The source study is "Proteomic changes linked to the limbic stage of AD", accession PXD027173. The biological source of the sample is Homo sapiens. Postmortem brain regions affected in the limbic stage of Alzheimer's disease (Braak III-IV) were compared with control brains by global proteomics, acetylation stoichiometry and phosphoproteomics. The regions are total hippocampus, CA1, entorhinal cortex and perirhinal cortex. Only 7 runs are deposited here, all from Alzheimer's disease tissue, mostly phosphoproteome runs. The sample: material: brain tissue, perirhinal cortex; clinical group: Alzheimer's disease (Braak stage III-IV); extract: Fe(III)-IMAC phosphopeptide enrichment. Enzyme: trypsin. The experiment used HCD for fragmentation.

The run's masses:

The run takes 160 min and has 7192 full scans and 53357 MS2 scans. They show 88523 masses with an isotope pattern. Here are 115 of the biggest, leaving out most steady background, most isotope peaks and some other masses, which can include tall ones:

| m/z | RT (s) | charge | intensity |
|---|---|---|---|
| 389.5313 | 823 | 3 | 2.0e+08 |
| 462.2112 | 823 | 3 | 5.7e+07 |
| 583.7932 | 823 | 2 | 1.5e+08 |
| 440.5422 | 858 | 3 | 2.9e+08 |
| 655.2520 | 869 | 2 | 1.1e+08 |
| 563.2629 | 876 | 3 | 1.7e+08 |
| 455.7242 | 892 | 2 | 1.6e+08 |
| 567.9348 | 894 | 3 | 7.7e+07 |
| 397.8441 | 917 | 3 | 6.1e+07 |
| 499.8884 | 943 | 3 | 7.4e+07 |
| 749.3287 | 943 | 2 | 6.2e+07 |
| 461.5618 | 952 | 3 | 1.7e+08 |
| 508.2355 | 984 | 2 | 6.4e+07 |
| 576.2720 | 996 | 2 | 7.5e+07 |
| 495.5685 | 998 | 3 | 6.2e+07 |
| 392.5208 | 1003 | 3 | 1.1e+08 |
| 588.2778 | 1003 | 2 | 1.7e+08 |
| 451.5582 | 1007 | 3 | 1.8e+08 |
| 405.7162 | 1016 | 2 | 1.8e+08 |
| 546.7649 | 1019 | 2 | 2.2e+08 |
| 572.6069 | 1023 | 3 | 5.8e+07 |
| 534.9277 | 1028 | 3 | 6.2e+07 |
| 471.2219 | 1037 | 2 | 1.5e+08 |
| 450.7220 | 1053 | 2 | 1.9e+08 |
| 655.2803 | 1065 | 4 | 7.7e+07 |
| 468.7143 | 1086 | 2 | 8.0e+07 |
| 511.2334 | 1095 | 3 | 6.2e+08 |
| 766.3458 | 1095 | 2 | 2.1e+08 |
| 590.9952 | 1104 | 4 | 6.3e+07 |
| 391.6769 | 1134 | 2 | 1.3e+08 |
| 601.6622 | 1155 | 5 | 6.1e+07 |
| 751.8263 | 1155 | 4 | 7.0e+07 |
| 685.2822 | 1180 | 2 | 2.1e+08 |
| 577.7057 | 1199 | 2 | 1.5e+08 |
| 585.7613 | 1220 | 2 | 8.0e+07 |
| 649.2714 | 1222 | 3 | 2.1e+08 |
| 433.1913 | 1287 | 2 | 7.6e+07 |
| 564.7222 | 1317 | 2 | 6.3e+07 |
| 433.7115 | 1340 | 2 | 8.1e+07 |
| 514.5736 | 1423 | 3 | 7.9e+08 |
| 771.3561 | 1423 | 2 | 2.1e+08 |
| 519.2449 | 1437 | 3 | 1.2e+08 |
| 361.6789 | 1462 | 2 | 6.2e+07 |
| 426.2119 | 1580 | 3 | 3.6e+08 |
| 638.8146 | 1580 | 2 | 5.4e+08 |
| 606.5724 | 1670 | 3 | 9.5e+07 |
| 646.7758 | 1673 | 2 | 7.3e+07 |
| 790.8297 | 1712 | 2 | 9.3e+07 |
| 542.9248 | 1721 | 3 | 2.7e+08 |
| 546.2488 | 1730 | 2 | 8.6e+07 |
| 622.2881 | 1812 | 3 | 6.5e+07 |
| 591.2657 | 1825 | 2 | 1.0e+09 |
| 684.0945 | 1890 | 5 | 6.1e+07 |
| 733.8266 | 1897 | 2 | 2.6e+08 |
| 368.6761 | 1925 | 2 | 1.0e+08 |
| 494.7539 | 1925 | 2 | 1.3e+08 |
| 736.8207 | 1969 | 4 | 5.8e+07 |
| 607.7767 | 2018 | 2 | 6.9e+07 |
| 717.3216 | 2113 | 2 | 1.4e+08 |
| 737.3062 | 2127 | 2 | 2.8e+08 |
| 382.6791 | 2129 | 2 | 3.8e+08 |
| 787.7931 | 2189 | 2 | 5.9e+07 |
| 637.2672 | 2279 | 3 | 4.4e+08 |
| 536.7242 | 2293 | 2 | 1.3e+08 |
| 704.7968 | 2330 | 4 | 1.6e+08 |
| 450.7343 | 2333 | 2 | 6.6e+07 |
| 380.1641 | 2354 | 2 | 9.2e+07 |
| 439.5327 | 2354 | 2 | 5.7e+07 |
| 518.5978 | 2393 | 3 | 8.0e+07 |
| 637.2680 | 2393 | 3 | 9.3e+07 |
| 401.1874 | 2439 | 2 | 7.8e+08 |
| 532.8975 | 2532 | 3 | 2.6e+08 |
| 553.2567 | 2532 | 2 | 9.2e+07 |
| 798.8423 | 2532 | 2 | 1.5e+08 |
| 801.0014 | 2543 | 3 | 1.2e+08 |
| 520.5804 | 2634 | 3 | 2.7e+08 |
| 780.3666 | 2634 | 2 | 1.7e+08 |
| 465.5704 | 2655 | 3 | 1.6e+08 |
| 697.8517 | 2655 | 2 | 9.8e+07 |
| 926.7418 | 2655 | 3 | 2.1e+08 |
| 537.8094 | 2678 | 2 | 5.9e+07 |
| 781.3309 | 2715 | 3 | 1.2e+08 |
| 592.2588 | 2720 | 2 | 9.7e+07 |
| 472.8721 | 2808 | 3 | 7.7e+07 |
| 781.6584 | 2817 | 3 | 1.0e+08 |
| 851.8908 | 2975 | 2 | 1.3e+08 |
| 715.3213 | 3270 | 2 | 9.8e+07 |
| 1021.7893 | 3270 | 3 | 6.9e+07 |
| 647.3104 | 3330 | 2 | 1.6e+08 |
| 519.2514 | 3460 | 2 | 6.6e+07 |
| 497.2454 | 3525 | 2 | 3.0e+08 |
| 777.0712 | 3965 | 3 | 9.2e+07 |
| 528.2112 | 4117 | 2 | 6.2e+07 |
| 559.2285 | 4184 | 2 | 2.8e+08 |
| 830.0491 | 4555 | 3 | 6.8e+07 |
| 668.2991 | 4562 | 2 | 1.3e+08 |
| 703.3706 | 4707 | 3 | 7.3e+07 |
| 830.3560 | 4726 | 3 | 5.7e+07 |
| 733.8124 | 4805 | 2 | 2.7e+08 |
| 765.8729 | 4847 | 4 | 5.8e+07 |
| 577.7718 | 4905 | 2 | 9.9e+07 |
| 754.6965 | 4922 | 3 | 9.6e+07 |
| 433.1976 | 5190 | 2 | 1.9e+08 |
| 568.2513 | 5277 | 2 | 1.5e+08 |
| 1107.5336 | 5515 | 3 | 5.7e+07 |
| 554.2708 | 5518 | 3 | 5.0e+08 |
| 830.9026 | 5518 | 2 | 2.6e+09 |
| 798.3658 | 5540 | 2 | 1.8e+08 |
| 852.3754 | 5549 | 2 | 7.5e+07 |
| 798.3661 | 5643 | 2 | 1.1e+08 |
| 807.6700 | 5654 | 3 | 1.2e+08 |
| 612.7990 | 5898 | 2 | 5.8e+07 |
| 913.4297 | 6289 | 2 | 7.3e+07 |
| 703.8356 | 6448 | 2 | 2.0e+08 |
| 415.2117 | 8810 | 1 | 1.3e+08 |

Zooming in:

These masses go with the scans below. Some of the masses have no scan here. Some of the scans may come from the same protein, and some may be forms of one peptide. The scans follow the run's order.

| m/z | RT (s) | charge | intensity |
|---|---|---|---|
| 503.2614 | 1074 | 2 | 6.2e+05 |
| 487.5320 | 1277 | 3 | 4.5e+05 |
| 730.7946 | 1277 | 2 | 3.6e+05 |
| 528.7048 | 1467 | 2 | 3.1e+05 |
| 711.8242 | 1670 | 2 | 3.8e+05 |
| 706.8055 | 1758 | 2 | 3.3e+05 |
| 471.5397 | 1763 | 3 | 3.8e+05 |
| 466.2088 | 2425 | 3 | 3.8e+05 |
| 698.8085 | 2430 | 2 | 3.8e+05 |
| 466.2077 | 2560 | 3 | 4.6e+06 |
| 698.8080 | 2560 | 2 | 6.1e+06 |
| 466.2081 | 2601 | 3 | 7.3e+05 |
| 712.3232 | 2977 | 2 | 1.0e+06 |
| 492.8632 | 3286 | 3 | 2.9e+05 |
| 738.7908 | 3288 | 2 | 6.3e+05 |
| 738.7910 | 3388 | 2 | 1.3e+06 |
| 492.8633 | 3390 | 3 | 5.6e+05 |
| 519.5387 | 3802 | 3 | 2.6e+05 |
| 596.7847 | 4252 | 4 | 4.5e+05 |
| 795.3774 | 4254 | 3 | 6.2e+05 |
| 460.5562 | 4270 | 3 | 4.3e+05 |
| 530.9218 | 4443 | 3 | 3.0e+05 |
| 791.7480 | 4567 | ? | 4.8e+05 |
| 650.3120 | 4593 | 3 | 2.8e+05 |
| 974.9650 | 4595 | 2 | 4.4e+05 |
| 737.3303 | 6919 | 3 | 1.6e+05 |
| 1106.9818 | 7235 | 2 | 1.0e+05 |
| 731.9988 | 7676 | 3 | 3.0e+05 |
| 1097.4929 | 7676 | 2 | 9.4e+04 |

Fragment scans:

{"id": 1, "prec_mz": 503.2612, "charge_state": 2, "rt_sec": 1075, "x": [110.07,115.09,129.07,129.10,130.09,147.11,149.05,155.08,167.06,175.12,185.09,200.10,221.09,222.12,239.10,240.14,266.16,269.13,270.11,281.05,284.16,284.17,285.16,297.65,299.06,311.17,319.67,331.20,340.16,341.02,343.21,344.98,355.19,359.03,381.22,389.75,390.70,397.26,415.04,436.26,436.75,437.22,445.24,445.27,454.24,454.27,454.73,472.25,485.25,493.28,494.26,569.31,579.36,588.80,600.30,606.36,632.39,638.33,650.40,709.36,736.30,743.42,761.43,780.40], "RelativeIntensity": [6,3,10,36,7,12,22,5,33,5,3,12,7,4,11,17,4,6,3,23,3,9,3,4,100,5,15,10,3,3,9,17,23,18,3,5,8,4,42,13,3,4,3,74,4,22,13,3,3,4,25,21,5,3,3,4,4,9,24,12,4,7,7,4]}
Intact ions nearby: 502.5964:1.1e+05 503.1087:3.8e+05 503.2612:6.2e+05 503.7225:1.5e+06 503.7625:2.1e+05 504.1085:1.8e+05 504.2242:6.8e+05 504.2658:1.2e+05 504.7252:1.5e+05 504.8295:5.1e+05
Ranked matches:
1) EKAS[+79.9663]ILHK (fairly confident)
2) EKLT[+79.9663]GLHK (doubtful)
Source protein: Sodium/potassium/calcium exchanger 2 (SLC24A2, Q9UI40)
Fragment ions, assuming the first: y1-H2O = 129.10, precursor-H2O 2+ = 494.26, y6-H3PO4 = 650.40, precursor-H3PO4 2+ = 454.27, b2-H2O = 240.14, y1 = 147.11, y2 = 284.17, y1-NH3 = 130.09, b7-H3PO4 = 761.43, immonium H = 110.07, b3-H2O = 311.17, y7-H3PO4 2+ = 389.75, y5-H3PO4 = 579.36, y2-H2O = 266.16, y3 = 397.26, b7-H3PO4 2+ = 381.22

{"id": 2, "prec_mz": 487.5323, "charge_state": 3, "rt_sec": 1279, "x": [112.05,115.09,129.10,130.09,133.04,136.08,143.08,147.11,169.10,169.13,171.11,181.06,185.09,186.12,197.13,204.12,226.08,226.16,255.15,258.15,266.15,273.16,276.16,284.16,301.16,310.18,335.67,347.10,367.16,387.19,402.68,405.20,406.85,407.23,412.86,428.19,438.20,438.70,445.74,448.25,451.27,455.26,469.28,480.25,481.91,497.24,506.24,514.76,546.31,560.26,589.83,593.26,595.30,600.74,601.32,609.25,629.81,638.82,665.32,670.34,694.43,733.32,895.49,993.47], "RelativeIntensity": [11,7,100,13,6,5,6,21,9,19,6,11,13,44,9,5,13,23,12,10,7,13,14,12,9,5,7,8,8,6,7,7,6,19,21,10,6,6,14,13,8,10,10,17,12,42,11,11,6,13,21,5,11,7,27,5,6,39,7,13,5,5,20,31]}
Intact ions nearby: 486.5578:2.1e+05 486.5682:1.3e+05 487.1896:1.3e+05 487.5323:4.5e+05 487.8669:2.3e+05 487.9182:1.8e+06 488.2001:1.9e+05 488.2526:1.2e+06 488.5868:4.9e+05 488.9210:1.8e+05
Ranked matches:
1) ENC[+57.0215]S[+79.9663]PKEEPYK (confident)
Source protein: Sodium/myo-inositol cotransporter (SLC5A3, P53794)
Fragment ions: y1-H2O = 129.10, y1 = 147.11, y3 = 407.23, y8-H3PO4 2+ = 480.25, y7 2+ = 445.74, y1-NH3 = 130.09, b2-H2O = 226.08, y9-H3PO4 2+ = 560.26, y5 = 665.32, y9-NH3 2+ = 600.74, immonium C(cam) = 133.04, y9 2+ = 609.25, immonium Y = 136.08, y3 2+ = 204.12, y2 = 310.18

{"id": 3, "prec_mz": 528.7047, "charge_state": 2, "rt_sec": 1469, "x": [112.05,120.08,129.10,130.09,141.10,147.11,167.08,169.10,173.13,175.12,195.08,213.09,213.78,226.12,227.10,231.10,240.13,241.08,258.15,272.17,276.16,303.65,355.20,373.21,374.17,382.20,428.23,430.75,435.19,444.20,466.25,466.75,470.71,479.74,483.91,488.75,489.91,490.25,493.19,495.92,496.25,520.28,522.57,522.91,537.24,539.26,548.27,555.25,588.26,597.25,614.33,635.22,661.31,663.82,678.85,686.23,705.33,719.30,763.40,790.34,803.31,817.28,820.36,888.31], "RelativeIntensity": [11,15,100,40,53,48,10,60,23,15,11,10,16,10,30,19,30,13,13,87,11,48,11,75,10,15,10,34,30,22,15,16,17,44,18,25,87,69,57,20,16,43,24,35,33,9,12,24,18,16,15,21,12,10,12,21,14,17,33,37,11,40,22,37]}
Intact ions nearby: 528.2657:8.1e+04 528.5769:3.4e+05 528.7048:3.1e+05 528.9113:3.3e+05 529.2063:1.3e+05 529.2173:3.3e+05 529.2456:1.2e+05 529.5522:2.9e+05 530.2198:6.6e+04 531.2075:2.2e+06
Ranked matches:
1) APAMC[+57.0215]SS[+79.9663]PR (fairly confident)
2) APAMC[+57.0215]S[+79.9663]SPR (doubtful)
Source protein: Isoform 2 of Phospholipid phosphatase-related protein type 2 (PLPPR2, Q96GM1-2)
Fragment ions, assuming the first: y2 = 272.17, b2 = 169.10, y8 2+ = 493.19, a2 = 141.10, y6 = 817.28, y7 = 888.31, y7-H3PO4 = 790.34, b3 = 240.13, y8-H3PO4 2+ = 444.20, y5 = 686.23, y5-H3PO4 = 588.26, y6-H3PO4 = 719.30, y1 = 175.12, y4-H3PO4 = 428.23

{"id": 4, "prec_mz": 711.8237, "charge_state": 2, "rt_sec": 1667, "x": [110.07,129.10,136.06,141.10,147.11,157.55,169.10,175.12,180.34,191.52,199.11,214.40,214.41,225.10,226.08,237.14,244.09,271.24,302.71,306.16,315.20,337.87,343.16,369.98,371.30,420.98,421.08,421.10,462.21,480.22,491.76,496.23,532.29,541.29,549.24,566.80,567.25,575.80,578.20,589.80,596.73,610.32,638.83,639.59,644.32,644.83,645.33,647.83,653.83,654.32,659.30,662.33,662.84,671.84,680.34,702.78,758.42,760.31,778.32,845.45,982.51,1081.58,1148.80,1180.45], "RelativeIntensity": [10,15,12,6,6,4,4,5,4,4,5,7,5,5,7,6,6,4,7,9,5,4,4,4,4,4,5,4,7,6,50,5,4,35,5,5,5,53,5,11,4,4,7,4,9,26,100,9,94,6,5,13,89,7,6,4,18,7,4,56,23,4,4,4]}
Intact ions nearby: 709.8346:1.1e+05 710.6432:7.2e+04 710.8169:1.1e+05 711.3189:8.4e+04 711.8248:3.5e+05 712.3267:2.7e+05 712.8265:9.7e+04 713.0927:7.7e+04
Ranked matches:
1) SSS[+79.9663]VHSIPSTANR (fairly confident)
2) S[+79.9663]SSVHSIPSTANR (doubtful)
Source protein: Calcium-activated potassium channel subunit alpha-1 (KCNMA1, Q12791)
Fragment ions, assuming the first: y6 = 645.33, precursor-H3PO4 2+ = 662.84, y8 = 845.45, y11-H3PO4 2+ = 575.80, y9 2+ = 491.76, y10 2+ = 541.29, y9 = 982.51, y7 = 758.42, immonium H = 110.07, b7-H2O = 760.31, b3-H3PO4 = 244.09, b5-H3PO4 = 480.22, b7-H3PO4 = 680.34, internal VH = 237.14, b5 = 578.20, internal HS = 225.10, y12-H2O 2+ = 659.30, y1 = 175.12, b6-H3PO4 = 567.25, b4-H3PO4 = 343.16, y10-H2O 2+ = 532.29, b7 = 778.32, y10 = 1081.58

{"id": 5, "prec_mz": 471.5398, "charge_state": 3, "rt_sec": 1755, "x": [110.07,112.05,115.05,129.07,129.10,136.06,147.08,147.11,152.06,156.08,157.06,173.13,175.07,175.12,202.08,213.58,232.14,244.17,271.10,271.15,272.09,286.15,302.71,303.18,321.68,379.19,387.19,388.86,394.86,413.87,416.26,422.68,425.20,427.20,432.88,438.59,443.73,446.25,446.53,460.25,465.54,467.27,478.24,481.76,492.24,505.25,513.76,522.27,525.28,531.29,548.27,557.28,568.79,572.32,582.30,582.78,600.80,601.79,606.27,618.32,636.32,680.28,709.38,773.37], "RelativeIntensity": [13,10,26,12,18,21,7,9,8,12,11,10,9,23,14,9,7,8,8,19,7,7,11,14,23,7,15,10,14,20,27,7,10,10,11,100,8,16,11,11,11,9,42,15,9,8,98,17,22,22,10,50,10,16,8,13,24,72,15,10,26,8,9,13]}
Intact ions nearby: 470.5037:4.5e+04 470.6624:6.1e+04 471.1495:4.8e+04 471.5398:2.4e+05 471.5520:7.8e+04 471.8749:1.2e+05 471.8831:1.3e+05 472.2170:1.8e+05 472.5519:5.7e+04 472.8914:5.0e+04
Ranked matches:
1) GGSSAS[+79.9663]LHNSLM[+15.9949]R (confident)
Source protein: Sodium/potassium/calcium exchanger 2 (SLC24A2, Q9UI40)
Fragment ions: y9-H3PO4 2+ = 513.76, y10-H3PO4 2+ = 557.28, y8-H3PO4 2+ = 478.24, y5 = 636.32, b2 = 115.05, y11-H3PO4 2+ = 600.80, y1 = 175.12, y4 = 522.27, y5-CH4SO = 572.32, y10 2+ = 606.27, y6 2+ = 387.19, b3 = 202.08, immonium H = 110.07, y6 = 773.37, precursor-H2O 3+ = 465.54, y6-CH4SO = 709.38, b4-H2O = 271.10, y7 2+ = 443.73

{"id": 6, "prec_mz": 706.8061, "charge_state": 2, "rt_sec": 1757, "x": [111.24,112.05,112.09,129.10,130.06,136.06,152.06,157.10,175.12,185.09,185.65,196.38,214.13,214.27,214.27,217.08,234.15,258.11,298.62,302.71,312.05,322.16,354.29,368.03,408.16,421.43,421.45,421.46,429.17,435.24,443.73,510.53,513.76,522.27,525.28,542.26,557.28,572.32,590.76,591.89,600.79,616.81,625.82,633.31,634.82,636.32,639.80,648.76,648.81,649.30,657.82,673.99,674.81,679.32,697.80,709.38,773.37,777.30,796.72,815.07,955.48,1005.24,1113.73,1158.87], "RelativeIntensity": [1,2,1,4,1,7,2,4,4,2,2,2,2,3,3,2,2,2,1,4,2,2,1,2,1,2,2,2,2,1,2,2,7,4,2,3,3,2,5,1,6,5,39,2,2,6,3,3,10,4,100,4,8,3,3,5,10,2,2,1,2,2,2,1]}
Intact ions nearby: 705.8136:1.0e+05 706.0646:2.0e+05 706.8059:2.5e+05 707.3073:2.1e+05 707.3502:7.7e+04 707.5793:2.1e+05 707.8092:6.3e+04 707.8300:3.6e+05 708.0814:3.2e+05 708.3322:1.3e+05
The same neutral mass as scan 5, in a different charge state and at about the same time. Recurring here: that scan's y1, y4, y5, y6 and y7 2+.
Ranked matches:
1) GGSSAS[+79.9663]LHNSLM[+15.9949]R (confident)
Source protein: Sodium/potassium/calcium exchanger 2 (SLC24A2, Q9UI40)
Fragment ions: precursor-H3PO4 2+ = 657.82, y6 = 773.37, precursor-CH4SO 2+ = 674.81, y9-H3PO4 2+ = 513.76, y5 = 636.32, y11-H3PO4 2+ = 600.79, y6-CH4SO = 709.38, y4 = 522.27, y1 = 175.12, y10-H3PO4 2+ = 557.28, precursor-H2O 2+ = 697.80, b7-H3PO4 = 542.26, b8-H3PO4 = 679.32, y8-H3PO4 = 955.48, y5-CH4SO = 572.32, b8 = 777.30, b6-H3PO4 = 429.17, y7 2+ = 443.73, y2 = 322.16, y3 = 435.24, immonium R-NH3 = 112.09

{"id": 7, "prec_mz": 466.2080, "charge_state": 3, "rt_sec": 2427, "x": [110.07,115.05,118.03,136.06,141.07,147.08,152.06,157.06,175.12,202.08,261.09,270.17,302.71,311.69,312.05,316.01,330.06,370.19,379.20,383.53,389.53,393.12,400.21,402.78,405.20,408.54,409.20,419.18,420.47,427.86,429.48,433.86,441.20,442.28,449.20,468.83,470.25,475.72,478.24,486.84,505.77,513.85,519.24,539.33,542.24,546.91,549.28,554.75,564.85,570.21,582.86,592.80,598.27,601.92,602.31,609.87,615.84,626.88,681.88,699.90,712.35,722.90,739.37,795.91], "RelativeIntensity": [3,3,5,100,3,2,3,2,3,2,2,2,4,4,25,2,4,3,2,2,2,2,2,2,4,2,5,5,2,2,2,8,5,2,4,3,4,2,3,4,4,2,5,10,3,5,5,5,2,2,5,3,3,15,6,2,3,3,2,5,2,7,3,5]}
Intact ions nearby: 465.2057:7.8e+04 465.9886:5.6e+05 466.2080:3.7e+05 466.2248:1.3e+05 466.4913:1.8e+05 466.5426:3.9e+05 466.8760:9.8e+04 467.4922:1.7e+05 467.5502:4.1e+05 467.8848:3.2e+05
Relative to scan 5, the neutral mass is about 16.00 Da lighter. Recurring here: that scan's b2, b3 and y1. Shifted by that mass, divided by the ion's charge: scan 5's y10 2+ to 598.27.
Ranked matches:
1) GGSSASLHNS[+79.9663]LMR (confident)
Source protein: Sodium/potassium/calcium exchanger 2 (SLC24A2, Q9UI40)
Fragment ions: y5-H3PO4 = 602.31, y9 2+ = 554.75, y6 2+ = 419.18, y8 2+ = 519.24, y10-H3PO4 2+ = 549.28, y8-H3PO4 2+ = 470.25, y9-H3PO4 2+ = 505.77, immonium H = 110.07, y1 = 175.12, y11-H3PO4 2+ = 592.80, y6-H3PO4 = 739.37, b2 = 115.05, y6-H3PO4 2+ = 370.19, y10 2+ = 598.27, y7 2+ = 475.72, b3 = 202.08

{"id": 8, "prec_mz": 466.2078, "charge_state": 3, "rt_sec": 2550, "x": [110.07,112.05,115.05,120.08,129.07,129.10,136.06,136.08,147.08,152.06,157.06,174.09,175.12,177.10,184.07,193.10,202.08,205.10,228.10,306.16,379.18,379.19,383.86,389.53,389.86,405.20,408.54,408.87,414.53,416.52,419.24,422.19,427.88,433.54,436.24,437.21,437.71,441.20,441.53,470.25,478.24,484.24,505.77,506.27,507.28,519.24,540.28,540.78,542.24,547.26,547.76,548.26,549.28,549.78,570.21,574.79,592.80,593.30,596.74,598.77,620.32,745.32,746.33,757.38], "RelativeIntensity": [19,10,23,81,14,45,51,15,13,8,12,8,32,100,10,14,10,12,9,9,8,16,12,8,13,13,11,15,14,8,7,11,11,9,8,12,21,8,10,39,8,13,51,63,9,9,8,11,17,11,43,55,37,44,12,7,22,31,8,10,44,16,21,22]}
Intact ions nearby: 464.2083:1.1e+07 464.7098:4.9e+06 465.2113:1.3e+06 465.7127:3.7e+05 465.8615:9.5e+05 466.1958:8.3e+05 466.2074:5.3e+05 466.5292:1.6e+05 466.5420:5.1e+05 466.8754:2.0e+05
Same precursor as scan 7, but 2 min later. A modification may sit on another residue here, which would move the fragments between the two sites. Shared peaks include that scan's b2, b3, y1 and y8 2+.
Ranked matches:
1) GGSSAS[+79.9663]LHNSLMR (confident)
Source protein: Sodium/potassium/calcium exchanger 2 (SLC24A2, Q9UI40)
Fragment ions: y9-H3PO4 2+ iso1 = 506.27, y9-H3PO4 2+ = 505.77, y10-H3PO4 2+ iso1 = 549.78, y5 = 620.32, y8-H3PO4 2+ = 470.25, y10-H3PO4 2+ = 549.28, y1 = 175.12, y11-H3PO4 2+ iso1 = 593.30, b2 = 115.05, y11-H3PO4 2+ = 592.80, y6 = 757.38, immonium H = 110.07, y6 2+ = 379.19, b3-H2O = 184.07, b3 = 202.08, y2 = 306.16, y8 2+ = 519.24, a3 = 174.09, y3 = 419.24

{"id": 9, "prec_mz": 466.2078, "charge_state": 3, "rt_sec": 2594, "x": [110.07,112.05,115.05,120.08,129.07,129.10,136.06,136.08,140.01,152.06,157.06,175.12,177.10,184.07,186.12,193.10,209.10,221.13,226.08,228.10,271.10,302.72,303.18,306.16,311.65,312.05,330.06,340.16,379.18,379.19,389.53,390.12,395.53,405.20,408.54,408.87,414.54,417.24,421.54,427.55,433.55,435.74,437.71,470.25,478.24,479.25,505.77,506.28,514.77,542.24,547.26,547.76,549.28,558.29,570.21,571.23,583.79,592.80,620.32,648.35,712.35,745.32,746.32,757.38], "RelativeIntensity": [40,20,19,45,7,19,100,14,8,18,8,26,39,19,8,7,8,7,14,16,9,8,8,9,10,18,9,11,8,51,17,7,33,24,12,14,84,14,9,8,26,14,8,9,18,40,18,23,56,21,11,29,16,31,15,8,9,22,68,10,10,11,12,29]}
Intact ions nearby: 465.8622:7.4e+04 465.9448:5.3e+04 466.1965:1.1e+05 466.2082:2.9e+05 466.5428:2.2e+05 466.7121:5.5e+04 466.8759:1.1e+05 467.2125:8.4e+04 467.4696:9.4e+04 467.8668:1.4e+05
The same precursor as scan 8. A modification may sit on another residue here, which would move the fragments between the two sites. The peaks in common include that scan's b2, y1, y2, y5, y6 and y6 2+.
Ranked matches:
1) GGS[+79.9663]SASLHNSLMR (leaning)
2) GGSS[+79.9663]ASLHNSLMR (doubtful)
3) GGSSAS[+79.9663]LHNSLMR (doubtful)
Source protein: Sodium/potassium/calcium exchanger 2 (SLC24A2, Q9UI40)
Fragment ions, assuming the first: y5 = 620.32, y9 2+ = 514.77, y6 2+ = 379.19, y8 2+ = 479.25, immonium H = 110.07, y10 2+ = 558.29, y6 = 757.38, precursor-H3PO4 3+ = 433.55, y1 = 175.12, y4 = 506.28, y11-H3PO4 2+ = 592.80, b2 = 115.05, b3-H3PO4 = 184.07, y9-H2O 2+ = 505.77, y10-H2O 2+ = 549.28, y7 2+ = 435.74, b8-H3PO4 2+ = 340.16, b4-H3PO4 = 271.10, y2 = 306.16, y8-H2O 2+ = 470.25

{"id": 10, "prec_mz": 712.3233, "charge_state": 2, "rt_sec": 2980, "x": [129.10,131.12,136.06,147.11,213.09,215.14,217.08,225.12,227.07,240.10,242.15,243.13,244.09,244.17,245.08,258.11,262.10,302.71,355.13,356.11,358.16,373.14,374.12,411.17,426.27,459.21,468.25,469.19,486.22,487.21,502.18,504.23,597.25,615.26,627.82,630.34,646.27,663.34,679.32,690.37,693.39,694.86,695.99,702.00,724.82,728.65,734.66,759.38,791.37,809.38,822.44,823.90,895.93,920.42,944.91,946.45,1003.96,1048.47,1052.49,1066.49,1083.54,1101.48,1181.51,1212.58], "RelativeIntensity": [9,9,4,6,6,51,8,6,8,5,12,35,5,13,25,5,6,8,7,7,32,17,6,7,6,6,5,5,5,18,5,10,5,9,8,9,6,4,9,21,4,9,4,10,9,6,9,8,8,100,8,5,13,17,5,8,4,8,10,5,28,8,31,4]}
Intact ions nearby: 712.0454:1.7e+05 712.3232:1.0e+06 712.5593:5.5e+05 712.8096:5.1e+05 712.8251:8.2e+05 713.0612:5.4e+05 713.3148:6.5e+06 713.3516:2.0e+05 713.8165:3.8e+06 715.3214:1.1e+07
Ranked matches:
1) LEDEQPSTLS[+79.9663]PK (confident)
Source protein: a variant or close relative of Calcium-activated potassium channel subunit alpha-1 (KCNMA1, Q12791)
Fragment ions: y7 = 809.38, a2 = 215.14, b2 = 243.13, b3 = 358.16, y10 = 1181.51, y10-H3PO4 = 1083.54, internal ED = 245.08, b4 = 487.21, internal DEQ = 373.14, y8-NH3 = 920.42, y2 = 244.17, b5 = 615.26, y1-H2O = 129.10, y7-H2O = 791.37, internal ED-CO = 217.08, internal ED-H2O = 227.07, y9-H2O = 1048.47, internal EDE-H2O = 356.11, y3 = 411.17, internal DEQ-H2O = 355.13, b2-H2O = 225.12, y1 = 147.11, a4 = 459.21, y4-H3PO4 = 426.27, internal EDE = 374.12, b4-H2O = 469.19, internal EQ = 258.11, y9 = 1066.49, internal EQ-H2O = 240.10, internal EDEQ = 502.18, b5-H2O = 597.25, precursor-H3PO4 2+ = 663.34, y11-H3PO4 = 1212.58

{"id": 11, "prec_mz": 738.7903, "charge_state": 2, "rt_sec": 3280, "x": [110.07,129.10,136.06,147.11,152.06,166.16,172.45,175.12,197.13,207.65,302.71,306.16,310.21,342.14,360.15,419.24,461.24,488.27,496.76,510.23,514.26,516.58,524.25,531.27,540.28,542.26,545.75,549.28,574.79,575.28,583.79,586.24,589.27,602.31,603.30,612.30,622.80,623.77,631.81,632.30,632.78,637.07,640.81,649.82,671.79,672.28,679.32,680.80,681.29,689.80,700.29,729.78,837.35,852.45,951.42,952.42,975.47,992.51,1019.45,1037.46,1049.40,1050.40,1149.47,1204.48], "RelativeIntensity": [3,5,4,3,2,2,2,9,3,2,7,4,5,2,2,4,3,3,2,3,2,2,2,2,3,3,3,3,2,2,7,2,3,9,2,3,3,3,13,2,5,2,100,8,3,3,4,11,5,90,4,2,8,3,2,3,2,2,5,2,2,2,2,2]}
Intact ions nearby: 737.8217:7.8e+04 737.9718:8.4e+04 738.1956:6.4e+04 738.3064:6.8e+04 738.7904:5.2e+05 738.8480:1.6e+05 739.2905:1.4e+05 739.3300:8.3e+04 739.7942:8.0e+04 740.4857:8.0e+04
Compared with scan 8, this peptide measures about 79.96 Da heavier. The peaks in common include scan 8's y1, y2 and y3. Shifted by that mass: scan 8's y5 to 700.29, y6 to 837.35.
Ranked matches:
1) GGSSAS[+79.9663]LHNS[+79.9663]LMR (confident)
Source protein: Sodium/potassium/calcium exchanger 2 (SLC24A2, Q9UI40)
Fragment ions: precursor-H3PO4 2+ = 689.80, y5-H3PO4 = 602.31, y1 = 175.12, y6 = 837.35, y11-H3PO4 2+ = 632.78, y8-H3PO4 = 1019.45, y5 = 700.29, b8-H3PO4 = 679.32, y2 = 306.16, y3 = 419.24, y9-H3PO4 2+ = 545.75, immonium H = 110.07, y10-H3PO4 2+ = 589.27, b7-H3PO4 = 542.26, y8-H3PO4 2+ = 510.23, y4-H3PO4 = 488.27, y7-H3PO4 = 852.45, b5-H2O = 342.14, b12-H3PO4 = 1204.48, y4 = 586.24, b5 = 360.15, precursor-H2O 2+ = 729.78

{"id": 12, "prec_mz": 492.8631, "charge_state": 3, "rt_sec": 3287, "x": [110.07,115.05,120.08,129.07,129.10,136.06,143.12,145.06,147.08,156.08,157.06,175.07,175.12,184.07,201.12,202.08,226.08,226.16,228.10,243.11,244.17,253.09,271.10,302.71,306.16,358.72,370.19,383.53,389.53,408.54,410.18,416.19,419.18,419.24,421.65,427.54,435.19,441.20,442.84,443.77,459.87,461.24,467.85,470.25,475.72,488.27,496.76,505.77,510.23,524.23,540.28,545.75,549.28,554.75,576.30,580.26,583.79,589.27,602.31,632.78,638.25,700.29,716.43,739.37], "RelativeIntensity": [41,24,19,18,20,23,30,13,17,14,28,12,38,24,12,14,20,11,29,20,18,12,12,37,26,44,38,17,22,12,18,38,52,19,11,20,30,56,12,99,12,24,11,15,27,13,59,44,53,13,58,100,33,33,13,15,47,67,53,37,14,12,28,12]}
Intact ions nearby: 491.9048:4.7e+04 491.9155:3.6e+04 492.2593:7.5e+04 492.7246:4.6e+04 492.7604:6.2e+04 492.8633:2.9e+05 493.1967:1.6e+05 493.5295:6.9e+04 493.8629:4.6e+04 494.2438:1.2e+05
The same neutral mass as scan 11, in a different charge state and at about the same time. Shared peaks include scan 11's y1, y2, y3 and y5.
Ranked matches:
1) GGSSAS[+79.9663]LHNS[+79.9663]LMR (tentative)
2) GGSS[+79.9663]ASLHNS[+79.9663]LMR (doubtful)
3) GGS[+79.9663]SASLHNS[+79.9663]LMR (doubtful)
Source protein: Sodium/potassium/calcium exchanger 2 (SLC24A2, Q9UI40)
Fragment ions, assuming the first: y9-H3PO4 2+ = 545.75, y10-H3PO4 2+ = 589.27, y5-H3PO4 = 602.31, y8-H3PO4 2+ = 510.23, y6 2+ = 419.18, immonium H = 110.07, y6-H3PO4 2+ = 370.19, y1 = 175.12, y11-H3PO4 2+ = 632.78, y7 2+ = 475.72, y2 = 306.16, b3-H2O = 184.07, b2 = 115.05, y3 = 419.24, b3 = 202.08, y10 2+ = 638.25, y4-H3PO4 = 488.27, b4-H2O = 271.10, y5 = 700.29, y6-H3PO4 = 739.37

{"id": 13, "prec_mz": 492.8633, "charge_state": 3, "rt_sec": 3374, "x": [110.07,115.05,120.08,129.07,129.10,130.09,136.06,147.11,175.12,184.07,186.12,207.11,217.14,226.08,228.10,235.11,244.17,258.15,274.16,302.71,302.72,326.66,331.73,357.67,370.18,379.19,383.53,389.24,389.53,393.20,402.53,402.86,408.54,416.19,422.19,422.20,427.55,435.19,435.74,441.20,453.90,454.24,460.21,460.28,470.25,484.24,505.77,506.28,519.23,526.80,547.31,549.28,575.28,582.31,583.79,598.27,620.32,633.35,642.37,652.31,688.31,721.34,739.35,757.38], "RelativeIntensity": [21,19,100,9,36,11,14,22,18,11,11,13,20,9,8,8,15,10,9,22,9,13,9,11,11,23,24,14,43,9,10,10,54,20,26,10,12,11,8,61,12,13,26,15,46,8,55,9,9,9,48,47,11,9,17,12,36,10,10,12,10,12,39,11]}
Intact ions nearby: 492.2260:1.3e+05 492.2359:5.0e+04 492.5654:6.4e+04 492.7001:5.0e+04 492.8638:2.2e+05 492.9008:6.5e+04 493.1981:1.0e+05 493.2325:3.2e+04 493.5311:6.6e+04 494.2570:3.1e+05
Against scan 7, the neutral mass is about 79.97 Da heavier. The peaks in common include that scan's b2, y1, y8 2+ and y10 2+.
Ranked matches:
1) GGS[+79.9663]SAS[+79.9663]LHNSLMR (confident)
Source protein: Sodium/potassium/calcium exchanger 2 (SLC24A2, Q9UI40)
Fragment ions: y9-H3PO4 2+ = 505.77, y10-H3PO4 2+ = 549.28, y8-H3PO4 2+ = 470.25, y5 = 620.32, precursor-H3PO4 3+ = 460.21, y6 2+ = 379.19, immonium H = 110.07, b2 = 115.05, y1 = 175.12, y10 2+ = 598.27, y6 = 757.38, b3-H3PO4 = 184.07, y4 = 506.28, y8 2+ = 519.23, y7 2+ = 435.74

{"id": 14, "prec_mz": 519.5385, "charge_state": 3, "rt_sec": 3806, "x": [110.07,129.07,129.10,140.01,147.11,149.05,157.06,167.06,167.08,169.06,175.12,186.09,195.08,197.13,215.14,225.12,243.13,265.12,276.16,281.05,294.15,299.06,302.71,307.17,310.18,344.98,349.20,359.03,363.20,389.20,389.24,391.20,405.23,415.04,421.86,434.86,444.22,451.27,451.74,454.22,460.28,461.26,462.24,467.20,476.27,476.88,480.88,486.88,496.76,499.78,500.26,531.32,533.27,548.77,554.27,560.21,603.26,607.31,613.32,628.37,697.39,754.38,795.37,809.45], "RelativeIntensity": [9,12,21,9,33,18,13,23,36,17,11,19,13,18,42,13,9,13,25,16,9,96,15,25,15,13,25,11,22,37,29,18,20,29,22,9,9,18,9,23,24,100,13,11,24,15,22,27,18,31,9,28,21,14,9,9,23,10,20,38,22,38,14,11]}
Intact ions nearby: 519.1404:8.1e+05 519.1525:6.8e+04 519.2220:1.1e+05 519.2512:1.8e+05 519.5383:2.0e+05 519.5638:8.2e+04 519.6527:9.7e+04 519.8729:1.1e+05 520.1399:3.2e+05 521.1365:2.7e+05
Ranked matches:
1) SS[+79.9663]PDNS[+79.9663]PVHGMLR (leaning)
2) S[+79.9663]SPDNS[+79.9663]PVHGMLR (doubtful)
Source protein: Calcium-activated potassium channel subunit alpha-1 (KCNMA1, Q12791)
Fragment ions, assuming the first: precursor-H3PO4 3+ = 486.88, y5 2+ = 307.17, y4 = 476.27, y10 2+ = 603.26, y7 2+ = 405.23, y5 = 613.32, y9-H3PO4 2+ = 496.76, b2-H3PO4 = 157.06, y1 = 175.12, y7 = 809.45, immonium H = 110.07, y10-H3PO4 2+ = 554.27, y11 3+ = 434.86

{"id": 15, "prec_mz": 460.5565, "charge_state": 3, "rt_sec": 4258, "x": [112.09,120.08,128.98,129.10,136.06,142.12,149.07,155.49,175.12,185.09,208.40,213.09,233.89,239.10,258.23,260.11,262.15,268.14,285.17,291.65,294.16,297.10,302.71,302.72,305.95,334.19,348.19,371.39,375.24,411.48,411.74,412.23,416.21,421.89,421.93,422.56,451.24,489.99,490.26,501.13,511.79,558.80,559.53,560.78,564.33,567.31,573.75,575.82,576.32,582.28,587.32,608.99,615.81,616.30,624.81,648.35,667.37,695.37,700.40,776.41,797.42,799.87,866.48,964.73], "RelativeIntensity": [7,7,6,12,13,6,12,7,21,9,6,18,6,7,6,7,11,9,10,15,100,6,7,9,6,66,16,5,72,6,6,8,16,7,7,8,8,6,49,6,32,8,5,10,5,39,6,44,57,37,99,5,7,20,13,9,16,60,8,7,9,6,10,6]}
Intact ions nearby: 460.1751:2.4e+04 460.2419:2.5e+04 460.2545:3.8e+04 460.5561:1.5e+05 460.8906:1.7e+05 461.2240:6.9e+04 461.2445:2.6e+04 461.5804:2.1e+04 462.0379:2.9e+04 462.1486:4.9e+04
Ranked matches:
1) MQRPS[+79.9663]LPDLSR (confident)
Source protein: WAS/WASL-interacting protein family member 2 (WIPF2, Q8TF74)
Fragment ions: y5 2+ = 294.16, y5 = 587.32, y3 = 375.24, b6-H3PO4 = 695.37, y10-H3PO4 2+ iso1 = 576.32, y4 = 490.26, y10-H3PO4 2+ = 575.82, b5-H3PO4 = 582.28, y9-H3PO4 2+ = 511.79, y1 = 175.12, y10-NH3 2+ = 616.30, internal PD = 213.09, b6-H3PO4 2+ = 348.19, b3 = 416.21, b5-H3PO4 2+ = 291.65, y10 2+ = 624.81, y2 = 262.15, y8-H3PO4 = 866.48, internal QR = 285.17, y9 2+ = 560.78, internal PD-CO = 185.09, y6 = 700.40, immonium R-NH3 = 112.09, y10-H2O 2+ = 615.81, b2 = 260.11

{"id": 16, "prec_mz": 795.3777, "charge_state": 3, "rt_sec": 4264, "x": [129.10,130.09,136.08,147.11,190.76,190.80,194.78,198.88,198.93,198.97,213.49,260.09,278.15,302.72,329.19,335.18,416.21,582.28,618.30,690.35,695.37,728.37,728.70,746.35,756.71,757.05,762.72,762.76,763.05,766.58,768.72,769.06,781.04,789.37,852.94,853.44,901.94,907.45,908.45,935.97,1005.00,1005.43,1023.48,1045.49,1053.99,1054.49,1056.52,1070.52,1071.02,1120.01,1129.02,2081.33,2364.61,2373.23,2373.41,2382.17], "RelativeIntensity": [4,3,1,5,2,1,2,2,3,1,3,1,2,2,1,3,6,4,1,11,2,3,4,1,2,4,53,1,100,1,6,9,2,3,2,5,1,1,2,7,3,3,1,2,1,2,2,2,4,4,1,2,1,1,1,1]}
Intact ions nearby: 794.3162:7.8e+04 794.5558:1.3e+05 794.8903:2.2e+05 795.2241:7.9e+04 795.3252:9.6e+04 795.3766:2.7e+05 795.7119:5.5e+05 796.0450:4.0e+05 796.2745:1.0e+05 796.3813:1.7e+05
Ranked matches:
1) MQRPS[+79.9663]LPDLSRPNTTSSTGMK (fairly confident)
Source protein: WAS/WASL-interacting protein family member 2 (WIPF2, Q8TF74)
Fragment ions: precursor-H3PO4 3+ iso1 = 763.05, precursor-H3PO4 3+ = 762.72, y13 2+ = 690.35, y18-H3PO4 2+ = 935.97, b3 = 416.21, y1 = 147.11, y1-H2O = 129.10, b5-H3PO4 = 582.28, precursor-H2O 3+ = 789.37, b8 = 1005.43, y1-NH3 = 130.09, y3 = 335.18, b19-H3PO4 2+ = 1005.00, y16 2+ = 852.94, y19-NH3 2+ = 1054.49, b6-H3PO4 = 695.37, b20-H3PO4 2+ = 1070.52, b19-NH3 2+ = 1045.49, y2 = 278.15, b19 2+ = 1053.99, y10 = 1023.48, b8-H3PO4 = 907.45

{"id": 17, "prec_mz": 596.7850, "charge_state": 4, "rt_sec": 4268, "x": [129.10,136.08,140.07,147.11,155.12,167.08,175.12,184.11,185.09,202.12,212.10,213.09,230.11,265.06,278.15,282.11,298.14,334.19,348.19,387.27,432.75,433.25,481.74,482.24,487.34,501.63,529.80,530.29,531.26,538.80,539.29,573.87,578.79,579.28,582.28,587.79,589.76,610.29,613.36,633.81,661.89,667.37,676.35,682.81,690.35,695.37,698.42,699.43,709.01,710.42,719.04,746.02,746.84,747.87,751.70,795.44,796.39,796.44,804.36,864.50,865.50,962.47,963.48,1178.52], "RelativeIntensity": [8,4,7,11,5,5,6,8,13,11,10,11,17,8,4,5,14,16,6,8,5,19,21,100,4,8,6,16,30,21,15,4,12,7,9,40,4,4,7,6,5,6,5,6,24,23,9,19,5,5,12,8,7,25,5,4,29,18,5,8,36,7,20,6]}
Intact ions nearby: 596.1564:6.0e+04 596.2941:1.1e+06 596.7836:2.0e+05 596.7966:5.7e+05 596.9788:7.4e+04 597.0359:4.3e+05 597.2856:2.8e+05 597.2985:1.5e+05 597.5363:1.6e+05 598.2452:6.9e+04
The same neutral mass as scan 16, in a different charge state and at about the same time. The peaks in common include scan 16's y1, y2 and y13 2+.
Ranked matches:
1) MQRPS[+79.9663]LPDLSRPNTTSSTGMK (confident)
Source protein: WAS/WASL-interacting protein family member 2 (WIPF2, Q8TF74)
Fragment ions: y15 3+ = 531.26, y15 2+ = 796.39, y14 2+ = 747.87, y13 2+ = 690.35, b6-H3PO4 = 695.37, y1 = 147.11, b5-H3PO4 = 582.28, y1-H2O = 129.10, y12 2+ = 633.81, b6-H3PO4 2+ = 348.19, y20 3+ = 751.70, y19 3+ = 709.01, y6 = 610.29, y2 = 278.15

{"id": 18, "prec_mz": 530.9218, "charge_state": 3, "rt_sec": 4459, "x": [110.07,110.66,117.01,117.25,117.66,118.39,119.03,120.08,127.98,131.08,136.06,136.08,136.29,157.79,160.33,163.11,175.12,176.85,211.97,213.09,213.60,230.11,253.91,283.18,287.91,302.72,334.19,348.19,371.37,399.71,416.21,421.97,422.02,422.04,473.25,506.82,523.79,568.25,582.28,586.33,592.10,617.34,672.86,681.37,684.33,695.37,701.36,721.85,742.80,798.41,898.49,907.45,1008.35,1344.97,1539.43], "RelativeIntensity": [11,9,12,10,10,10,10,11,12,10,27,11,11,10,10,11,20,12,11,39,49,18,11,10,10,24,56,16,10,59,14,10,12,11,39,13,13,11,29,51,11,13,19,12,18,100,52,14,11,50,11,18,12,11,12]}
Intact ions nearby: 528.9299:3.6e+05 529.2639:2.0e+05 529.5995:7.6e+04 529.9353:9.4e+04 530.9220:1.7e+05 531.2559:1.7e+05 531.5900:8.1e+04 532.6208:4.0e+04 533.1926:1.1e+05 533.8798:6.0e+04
Against scan 15, the neutral mass is about 211.10 Da heavier. The peaks in common include scan 15's b3. Shifted by that mass, divided by the ion's charge: that scan's y2 to 473.25 (y4 here), y3 to 586.33 (y5 here), y4 to 701.36 (y6 here), y5 to 798.41 (y7 here), y5 2+ to 399.71 (y7 2+ here).
Ranked matches:
1) MQRPS[+79.9663]LPDLSRPN (confident)
Source protein: WAS/WASL-interacting protein family member 2 (WIPF2, Q8TF74)
Fragment ions: b6-H3PO4 = 695.37, y7 2+ = 399.71, y6 = 701.36, y5 = 586.33, y7 = 798.41, y4 = 473.25, y2-NH3 = 213.09, b5-H3PO4 = 582.28, b8-H3PO4 = 907.45, y2 = 230.11, y6-NH3 = 684.33, b6-H3PO4 2+ = 348.19, y12-NH3 2+ = 721.85, b3 = 416.21, y11-H3PO4 2+ = 617.34, y12-H3PO4 2+ = 681.37

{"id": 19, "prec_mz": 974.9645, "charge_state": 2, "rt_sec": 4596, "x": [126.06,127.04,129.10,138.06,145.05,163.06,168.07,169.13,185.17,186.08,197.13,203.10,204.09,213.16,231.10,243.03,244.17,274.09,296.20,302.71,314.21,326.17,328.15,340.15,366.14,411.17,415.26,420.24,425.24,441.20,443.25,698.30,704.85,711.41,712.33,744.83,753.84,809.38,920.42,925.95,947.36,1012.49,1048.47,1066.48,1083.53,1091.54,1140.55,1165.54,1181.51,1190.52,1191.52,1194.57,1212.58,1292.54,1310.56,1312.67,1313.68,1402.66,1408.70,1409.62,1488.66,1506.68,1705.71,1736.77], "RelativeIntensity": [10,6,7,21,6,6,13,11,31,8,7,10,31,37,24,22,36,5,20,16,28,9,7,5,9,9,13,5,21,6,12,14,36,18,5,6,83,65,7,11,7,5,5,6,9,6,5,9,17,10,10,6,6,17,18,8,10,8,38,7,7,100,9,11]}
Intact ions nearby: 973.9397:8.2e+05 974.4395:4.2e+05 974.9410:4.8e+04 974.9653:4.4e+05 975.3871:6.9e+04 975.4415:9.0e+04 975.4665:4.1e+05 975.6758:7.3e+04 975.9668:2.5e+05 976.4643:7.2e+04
Ranked matches:
1) LVTEPVEDEQPSTLS[+79.9663]PK (confident)
Source protein: a variant or close relative of Calcium-activated potassium channel subunit alpha-1 (KCNMA1, Q12791)
Fragment ions: y13 = 1506.68, y13 2+ = 753.84, y7 = 809.38, y13-H3PO4 = 1408.70, b2 = 213.16, y2 = 244.17, y13-H3PO4 2+ = 704.85, a2 = 185.17, b3 = 314.21, internal TE = 231.10, b4-H2O = 425.24, b3-H2O = 296.20, y11 = 1310.56, y7-H3PO4 = 711.41, y11-H2O = 1292.54, y10 = 1181.51, internal PVEDEQ = 698.30, a4 = 415.26, b4 = 443.25, internal PV-CO = 169.13, y15 = 1736.77, internal TE-CO = 203.10, internal EPV = 326.17, y3 = 411.17, y10-H3PO4 = 1083.53, internal TEP = 328.15, y12 = 1409.62, y8-NH3 = 920.42, y13-H2O = 1488.66, y1-H2O = 129.10, internal PV = 197.13, y13-H2O 2+ = 744.83, y9 = 1066.48, internal PVED = 441.20, y11-H3PO4 = 1212.58, b9 = 1012.49, y8-H3PO4 2+ = 420.24, y6 = 712.33, y9-H2O = 1048.47, b10 = 1140.55

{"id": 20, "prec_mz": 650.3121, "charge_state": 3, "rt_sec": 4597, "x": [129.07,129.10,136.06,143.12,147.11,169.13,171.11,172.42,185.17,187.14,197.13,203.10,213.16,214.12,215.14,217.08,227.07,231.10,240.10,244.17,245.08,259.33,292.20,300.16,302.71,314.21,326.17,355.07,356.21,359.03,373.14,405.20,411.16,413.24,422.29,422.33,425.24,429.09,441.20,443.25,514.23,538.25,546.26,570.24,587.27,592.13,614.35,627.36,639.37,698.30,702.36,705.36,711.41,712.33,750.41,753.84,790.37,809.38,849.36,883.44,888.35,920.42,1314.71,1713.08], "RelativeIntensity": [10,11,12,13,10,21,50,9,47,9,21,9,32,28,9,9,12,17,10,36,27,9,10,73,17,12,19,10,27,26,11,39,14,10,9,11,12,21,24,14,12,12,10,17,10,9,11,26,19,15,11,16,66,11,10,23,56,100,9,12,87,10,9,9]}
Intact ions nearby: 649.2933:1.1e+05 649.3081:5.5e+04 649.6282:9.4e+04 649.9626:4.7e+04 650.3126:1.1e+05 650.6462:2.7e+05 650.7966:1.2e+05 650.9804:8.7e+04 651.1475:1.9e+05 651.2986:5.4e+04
The same neutral mass as scan 19, at another charge and at about the same time. Recurring here: that scan's b2, b3, b4, y2, y3, y6, y7 and y13 2+.
Ranked matches:
1) LVTEPVEDEQPSTLS[+79.9663]PK (confident)
Source protein: a variant or close relative of Calcium-activated potassium channel subunit alpha-1 (KCNMA1, Q12791)
Fragment ions: y7 = 809.38, y7-H3PO4 = 711.41, a2 = 185.17, y7 2+ = 405.20, y2 = 244.17, b2 = 213.16, y7-H3PO4 2+ = 356.21, internal PVED = 441.20, y13 2+ = 753.84, b6 = 639.37, internal EPV = 326.17, internal PVEDE = 570.24, internal PVEDEQ = 698.30, b4 = 443.25, y3 = 411.16, b8 = 883.44, b3 = 314.21, b4-H2O = 425.24, y6-H3PO4 = 614.35, y1-H2O = 129.10, y6 = 712.33, internal DEQ = 373.14, b7-H2O = 750.41, y8-NH3 = 920.42, y1 = 147.11

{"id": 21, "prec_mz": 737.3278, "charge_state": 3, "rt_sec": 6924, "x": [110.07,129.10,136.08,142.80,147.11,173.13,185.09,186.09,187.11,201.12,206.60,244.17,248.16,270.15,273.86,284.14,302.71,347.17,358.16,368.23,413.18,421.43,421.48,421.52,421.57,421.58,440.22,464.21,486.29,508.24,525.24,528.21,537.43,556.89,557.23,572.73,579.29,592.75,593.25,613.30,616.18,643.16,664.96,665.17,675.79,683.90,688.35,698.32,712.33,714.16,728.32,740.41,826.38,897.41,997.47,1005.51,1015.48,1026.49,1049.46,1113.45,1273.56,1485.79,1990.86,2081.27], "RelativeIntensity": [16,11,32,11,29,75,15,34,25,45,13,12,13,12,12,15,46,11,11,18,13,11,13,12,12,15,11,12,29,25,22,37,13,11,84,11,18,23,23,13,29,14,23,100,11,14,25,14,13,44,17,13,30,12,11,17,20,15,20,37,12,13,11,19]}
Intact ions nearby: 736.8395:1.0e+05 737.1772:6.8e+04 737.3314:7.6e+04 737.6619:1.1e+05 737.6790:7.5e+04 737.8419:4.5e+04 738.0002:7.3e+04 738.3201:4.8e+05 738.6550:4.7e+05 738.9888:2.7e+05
Ranked matches:
1) LSPWEDLGQAPT[+79.9663]M[+15.9949]DSPLEK (leaning)
2) LSPWEDLGQAPTM[+15.9949]DS[+79.9663]PLEK (doubtful)
Source protein: Isoform 2 of Phospholipid phosphatase-related protein type 2 (PLPPR2, Q96GM1-2) (or a close relative)
Fragment ions, assuming the first: y9 2+ = 557.23, a2 = 173.13, b2 = 201.12, y9 = 1113.45, internal PWED = 528.21, y4 = 486.29, y1 = 147.11, y9-H3PO4 2+ = 508.24, y6 = 688.35, y10 2+ iso1 = 593.25, y10 2+ = 592.75, y9-CH4SO 2+ = 525.24, y9-H3PO4 = 1015.48, y9-CH4SO = 1049.46, b6 = 728.32, b9 = 1026.49, internal PWEDLG = 698.32, internal PWE = 413.18, b5 = 613.30, internal EDL = 358.16, y1-H2O = 129.10

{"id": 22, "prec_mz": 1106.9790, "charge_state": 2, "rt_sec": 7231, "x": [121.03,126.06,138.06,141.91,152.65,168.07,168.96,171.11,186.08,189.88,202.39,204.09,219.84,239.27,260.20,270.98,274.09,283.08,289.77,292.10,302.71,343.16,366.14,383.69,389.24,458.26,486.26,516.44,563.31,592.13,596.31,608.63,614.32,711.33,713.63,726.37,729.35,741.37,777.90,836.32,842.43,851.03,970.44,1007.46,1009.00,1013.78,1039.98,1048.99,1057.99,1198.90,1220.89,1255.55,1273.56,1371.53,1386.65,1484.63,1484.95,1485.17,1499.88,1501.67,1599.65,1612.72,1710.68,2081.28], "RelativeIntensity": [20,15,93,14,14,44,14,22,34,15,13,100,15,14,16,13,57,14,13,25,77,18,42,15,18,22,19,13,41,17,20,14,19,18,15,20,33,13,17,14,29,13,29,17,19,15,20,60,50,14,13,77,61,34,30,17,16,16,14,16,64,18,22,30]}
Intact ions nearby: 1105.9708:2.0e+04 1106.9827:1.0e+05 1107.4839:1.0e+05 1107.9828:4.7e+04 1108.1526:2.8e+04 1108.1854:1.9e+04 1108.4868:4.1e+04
Ranked matches:
1) LGESVQDLSS[+79.9663]FDEYSSELK (leaning)
2) LGESVQDLS[+79.9663]SFDEYSSELK (doubtful)
Source protein: V-type proton ATPase subunit H (ATP6V1H, Q9UI12)
Fragment ions, assuming the first: y13 = 1599.65, y11-H3PO4 = 1273.56, precursor-H3PO4 2+ = 1057.99, y5 = 563.31, y11 = 1371.53, b7 = 729.35, y12-H3PO4 = 1386.65, b8 = 842.43, y8 = 970.44, b2 = 171.11, y14-NH3 = 1710.68, y4-H2O = 458.26, y6 = 726.37, b6-H2O = 596.31, b5 = 486.26, b6 = 614.32, y3 = 389.24, b7-H2O = 711.33, internal VQD = 343.16, y12 = 1484.63, y2 = 260.20, y13-H3PO4 = 1501.67

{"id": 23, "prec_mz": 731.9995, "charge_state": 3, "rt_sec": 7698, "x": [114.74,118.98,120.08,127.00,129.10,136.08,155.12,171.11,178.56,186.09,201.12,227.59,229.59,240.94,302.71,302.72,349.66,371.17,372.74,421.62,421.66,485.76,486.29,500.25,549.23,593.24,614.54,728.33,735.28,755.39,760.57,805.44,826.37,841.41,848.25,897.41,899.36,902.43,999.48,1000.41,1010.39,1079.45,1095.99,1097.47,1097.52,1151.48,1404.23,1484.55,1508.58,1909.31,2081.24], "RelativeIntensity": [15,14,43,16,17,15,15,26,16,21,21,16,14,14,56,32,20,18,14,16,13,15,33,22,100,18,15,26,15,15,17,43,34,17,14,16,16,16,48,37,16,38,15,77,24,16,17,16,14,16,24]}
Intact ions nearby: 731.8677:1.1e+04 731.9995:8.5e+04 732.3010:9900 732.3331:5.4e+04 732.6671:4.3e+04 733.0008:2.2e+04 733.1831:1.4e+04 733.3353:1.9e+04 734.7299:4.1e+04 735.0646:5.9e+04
Ranked matches:
1) LSPWEDLGQAPTMDS[+79.9663]PLEK (fairly confident)
Source protein: Isoform 2 of Phospholipid phosphatase-related protein type 2 (PLPPR2, Q96GM1-2) (or a close relative)
Fragment ions: y9 2+ = 549.23, y9 = 1097.47, y9-H3PO4 = 999.48, y9-H2O = 1079.45, y8 = 1000.41, y4 = 486.29, internal LG = 171.11, b6 = 728.33, b10 = 1097.52, y9-H3PO4 2+ = 500.25, b2 = 201.12, internal GQ = 186.09, internal SPW = 371.17, b7 = 841.41, y1-H2O = 129.10, y7 = 899.36, y10-NH3 = 1151.48, y8-H3PO4 = 902.43

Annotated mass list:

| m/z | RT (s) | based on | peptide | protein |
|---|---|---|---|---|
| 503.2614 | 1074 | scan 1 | EKAS[+79.9663]ILHK | SLC24A2 |
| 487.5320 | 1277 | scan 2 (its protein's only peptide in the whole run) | ENC[+57.0215]S[+79.9663]PKEEPYK | SLC5A3 (rests on one peptide) |
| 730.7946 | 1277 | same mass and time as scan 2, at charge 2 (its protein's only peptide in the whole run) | ENC[+57.0215]S[+79.9663]PKEEPYK | SLC5A3 (rests on one peptide) |
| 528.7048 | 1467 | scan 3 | APAMC[+57.0215]SS[+79.9663]PR (site uncertain) | PLPPR2 |
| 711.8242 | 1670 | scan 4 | SSS[+79.9663]VHSIPSTANR (site uncertain) | KCNMA1 |
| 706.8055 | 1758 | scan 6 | GGSSAS[+79.9663]LHNSLM[+15.9949]R | SLC24A2 |
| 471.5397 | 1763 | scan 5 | GGSSAS[+79.9663]LHNSLM[+15.9949]R | SLC24A2 |
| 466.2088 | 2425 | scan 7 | GGSSASLHNS[+79.9663]LMR | SLC24A2 |
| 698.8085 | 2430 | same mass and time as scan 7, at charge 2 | GGSSASLHNS[+79.9663]LMR | SLC24A2 |
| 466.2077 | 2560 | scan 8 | GGSSAS[+79.9663]LHNSLMR | SLC24A2 |
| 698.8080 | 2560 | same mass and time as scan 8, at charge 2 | GGSSAS[+79.9663]LHNSLMR | SLC24A2 |
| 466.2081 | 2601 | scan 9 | GGS[+79.9663]SASLHNSLMR (site uncertain) | SLC24A2 |
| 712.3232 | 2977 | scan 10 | LEDEQPSTLS[+79.9663]PK | a variant or close relative of KCNMA1 |
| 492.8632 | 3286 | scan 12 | GGSSAS[+79.9663]LHNS[+79.9663]LMR (site uncertain) | SLC24A2 |
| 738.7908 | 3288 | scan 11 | GGSSAS[+79.9663]LHNS[+79.9663]LMR | SLC24A2 |
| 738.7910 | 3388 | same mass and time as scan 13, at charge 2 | GGS[+79.9663]SAS[+79.9663]LHNSLMR | SLC24A2 |
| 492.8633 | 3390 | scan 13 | GGS[+79.9663]SAS[+79.9663]LHNSLMR | SLC24A2 |
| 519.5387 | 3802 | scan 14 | SS[+79.9663]PDNS[+79.9663]PVHGMLR (site uncertain) | KCNMA1 |
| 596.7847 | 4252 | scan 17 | MQRPS[+79.9663]LPDLSRPNTTSSTGMK | WIPF2 |
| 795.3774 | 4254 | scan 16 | MQRPS[+79.9663]LPDLSRPNTTSSTGMK | WIPF2 |
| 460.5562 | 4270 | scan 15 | MQRPS[+79.9663]LPDLSR | WIPF2 |
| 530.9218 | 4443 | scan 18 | MQRPS[+79.9663]LPDLSRPN | WIPF2 |
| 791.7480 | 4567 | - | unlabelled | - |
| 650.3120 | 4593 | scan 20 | LVTEPVEDEQPSTLS[+79.9663]PK | a variant or close relative of KCNMA1 |
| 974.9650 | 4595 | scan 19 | LVTEPVEDEQPSTLS[+79.9663]PK | a variant or close relative of KCNMA1 |
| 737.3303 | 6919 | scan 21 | LSPWEDLGQAPT[+79.9663]M[+15.9949]DSPLEK (site uncertain) | PLPPR2 (or a close relative) |
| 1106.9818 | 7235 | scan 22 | LGESVQDLSS[+79.9663]FDEYSSELK (site uncertain) | ATP6V1H |
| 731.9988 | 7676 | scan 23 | LSPWEDLGQAPTMDS[+79.9663]PLEK | PLPPR2 (or a close relative) |
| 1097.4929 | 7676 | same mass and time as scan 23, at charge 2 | LSPWEDLGQAPTMDS[+79.9663]PLEK | PLPPR2 (or a close relative) |

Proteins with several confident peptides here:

- Scans 1, 5, 6, 7, 8, 9, 11, 12 and 13: 2 peptides of Sodium/potassium/calcium exchanger 2 (SLC24A2, Q9UI40). These scans cover residues 331-343 and 381-388 of its 661 residues.
- Scans 3, 21 and 23: 2 peptides of Isoform 2 of Phospholipid phosphatase-related protein type 2 (PLPPR2, Q96GM1-2). These scans cover residues 273-291 and 333-341 of its 427 residues. 1 of the peptides could also come from a close relative.
- Scans 4, 10, 14, 19 and 20: 4 peptides of Calcium-activated potassium channel subunit alpha-1 (KCNMA1, Q12791) or of its close relatives.
- Scans 15, 16, 17 and 18: 3 peptides of WAS/WASL-interacting protein family member 2 (WIPF2, Q8TF74). These scans cover residues 151-171 of its 440 residues.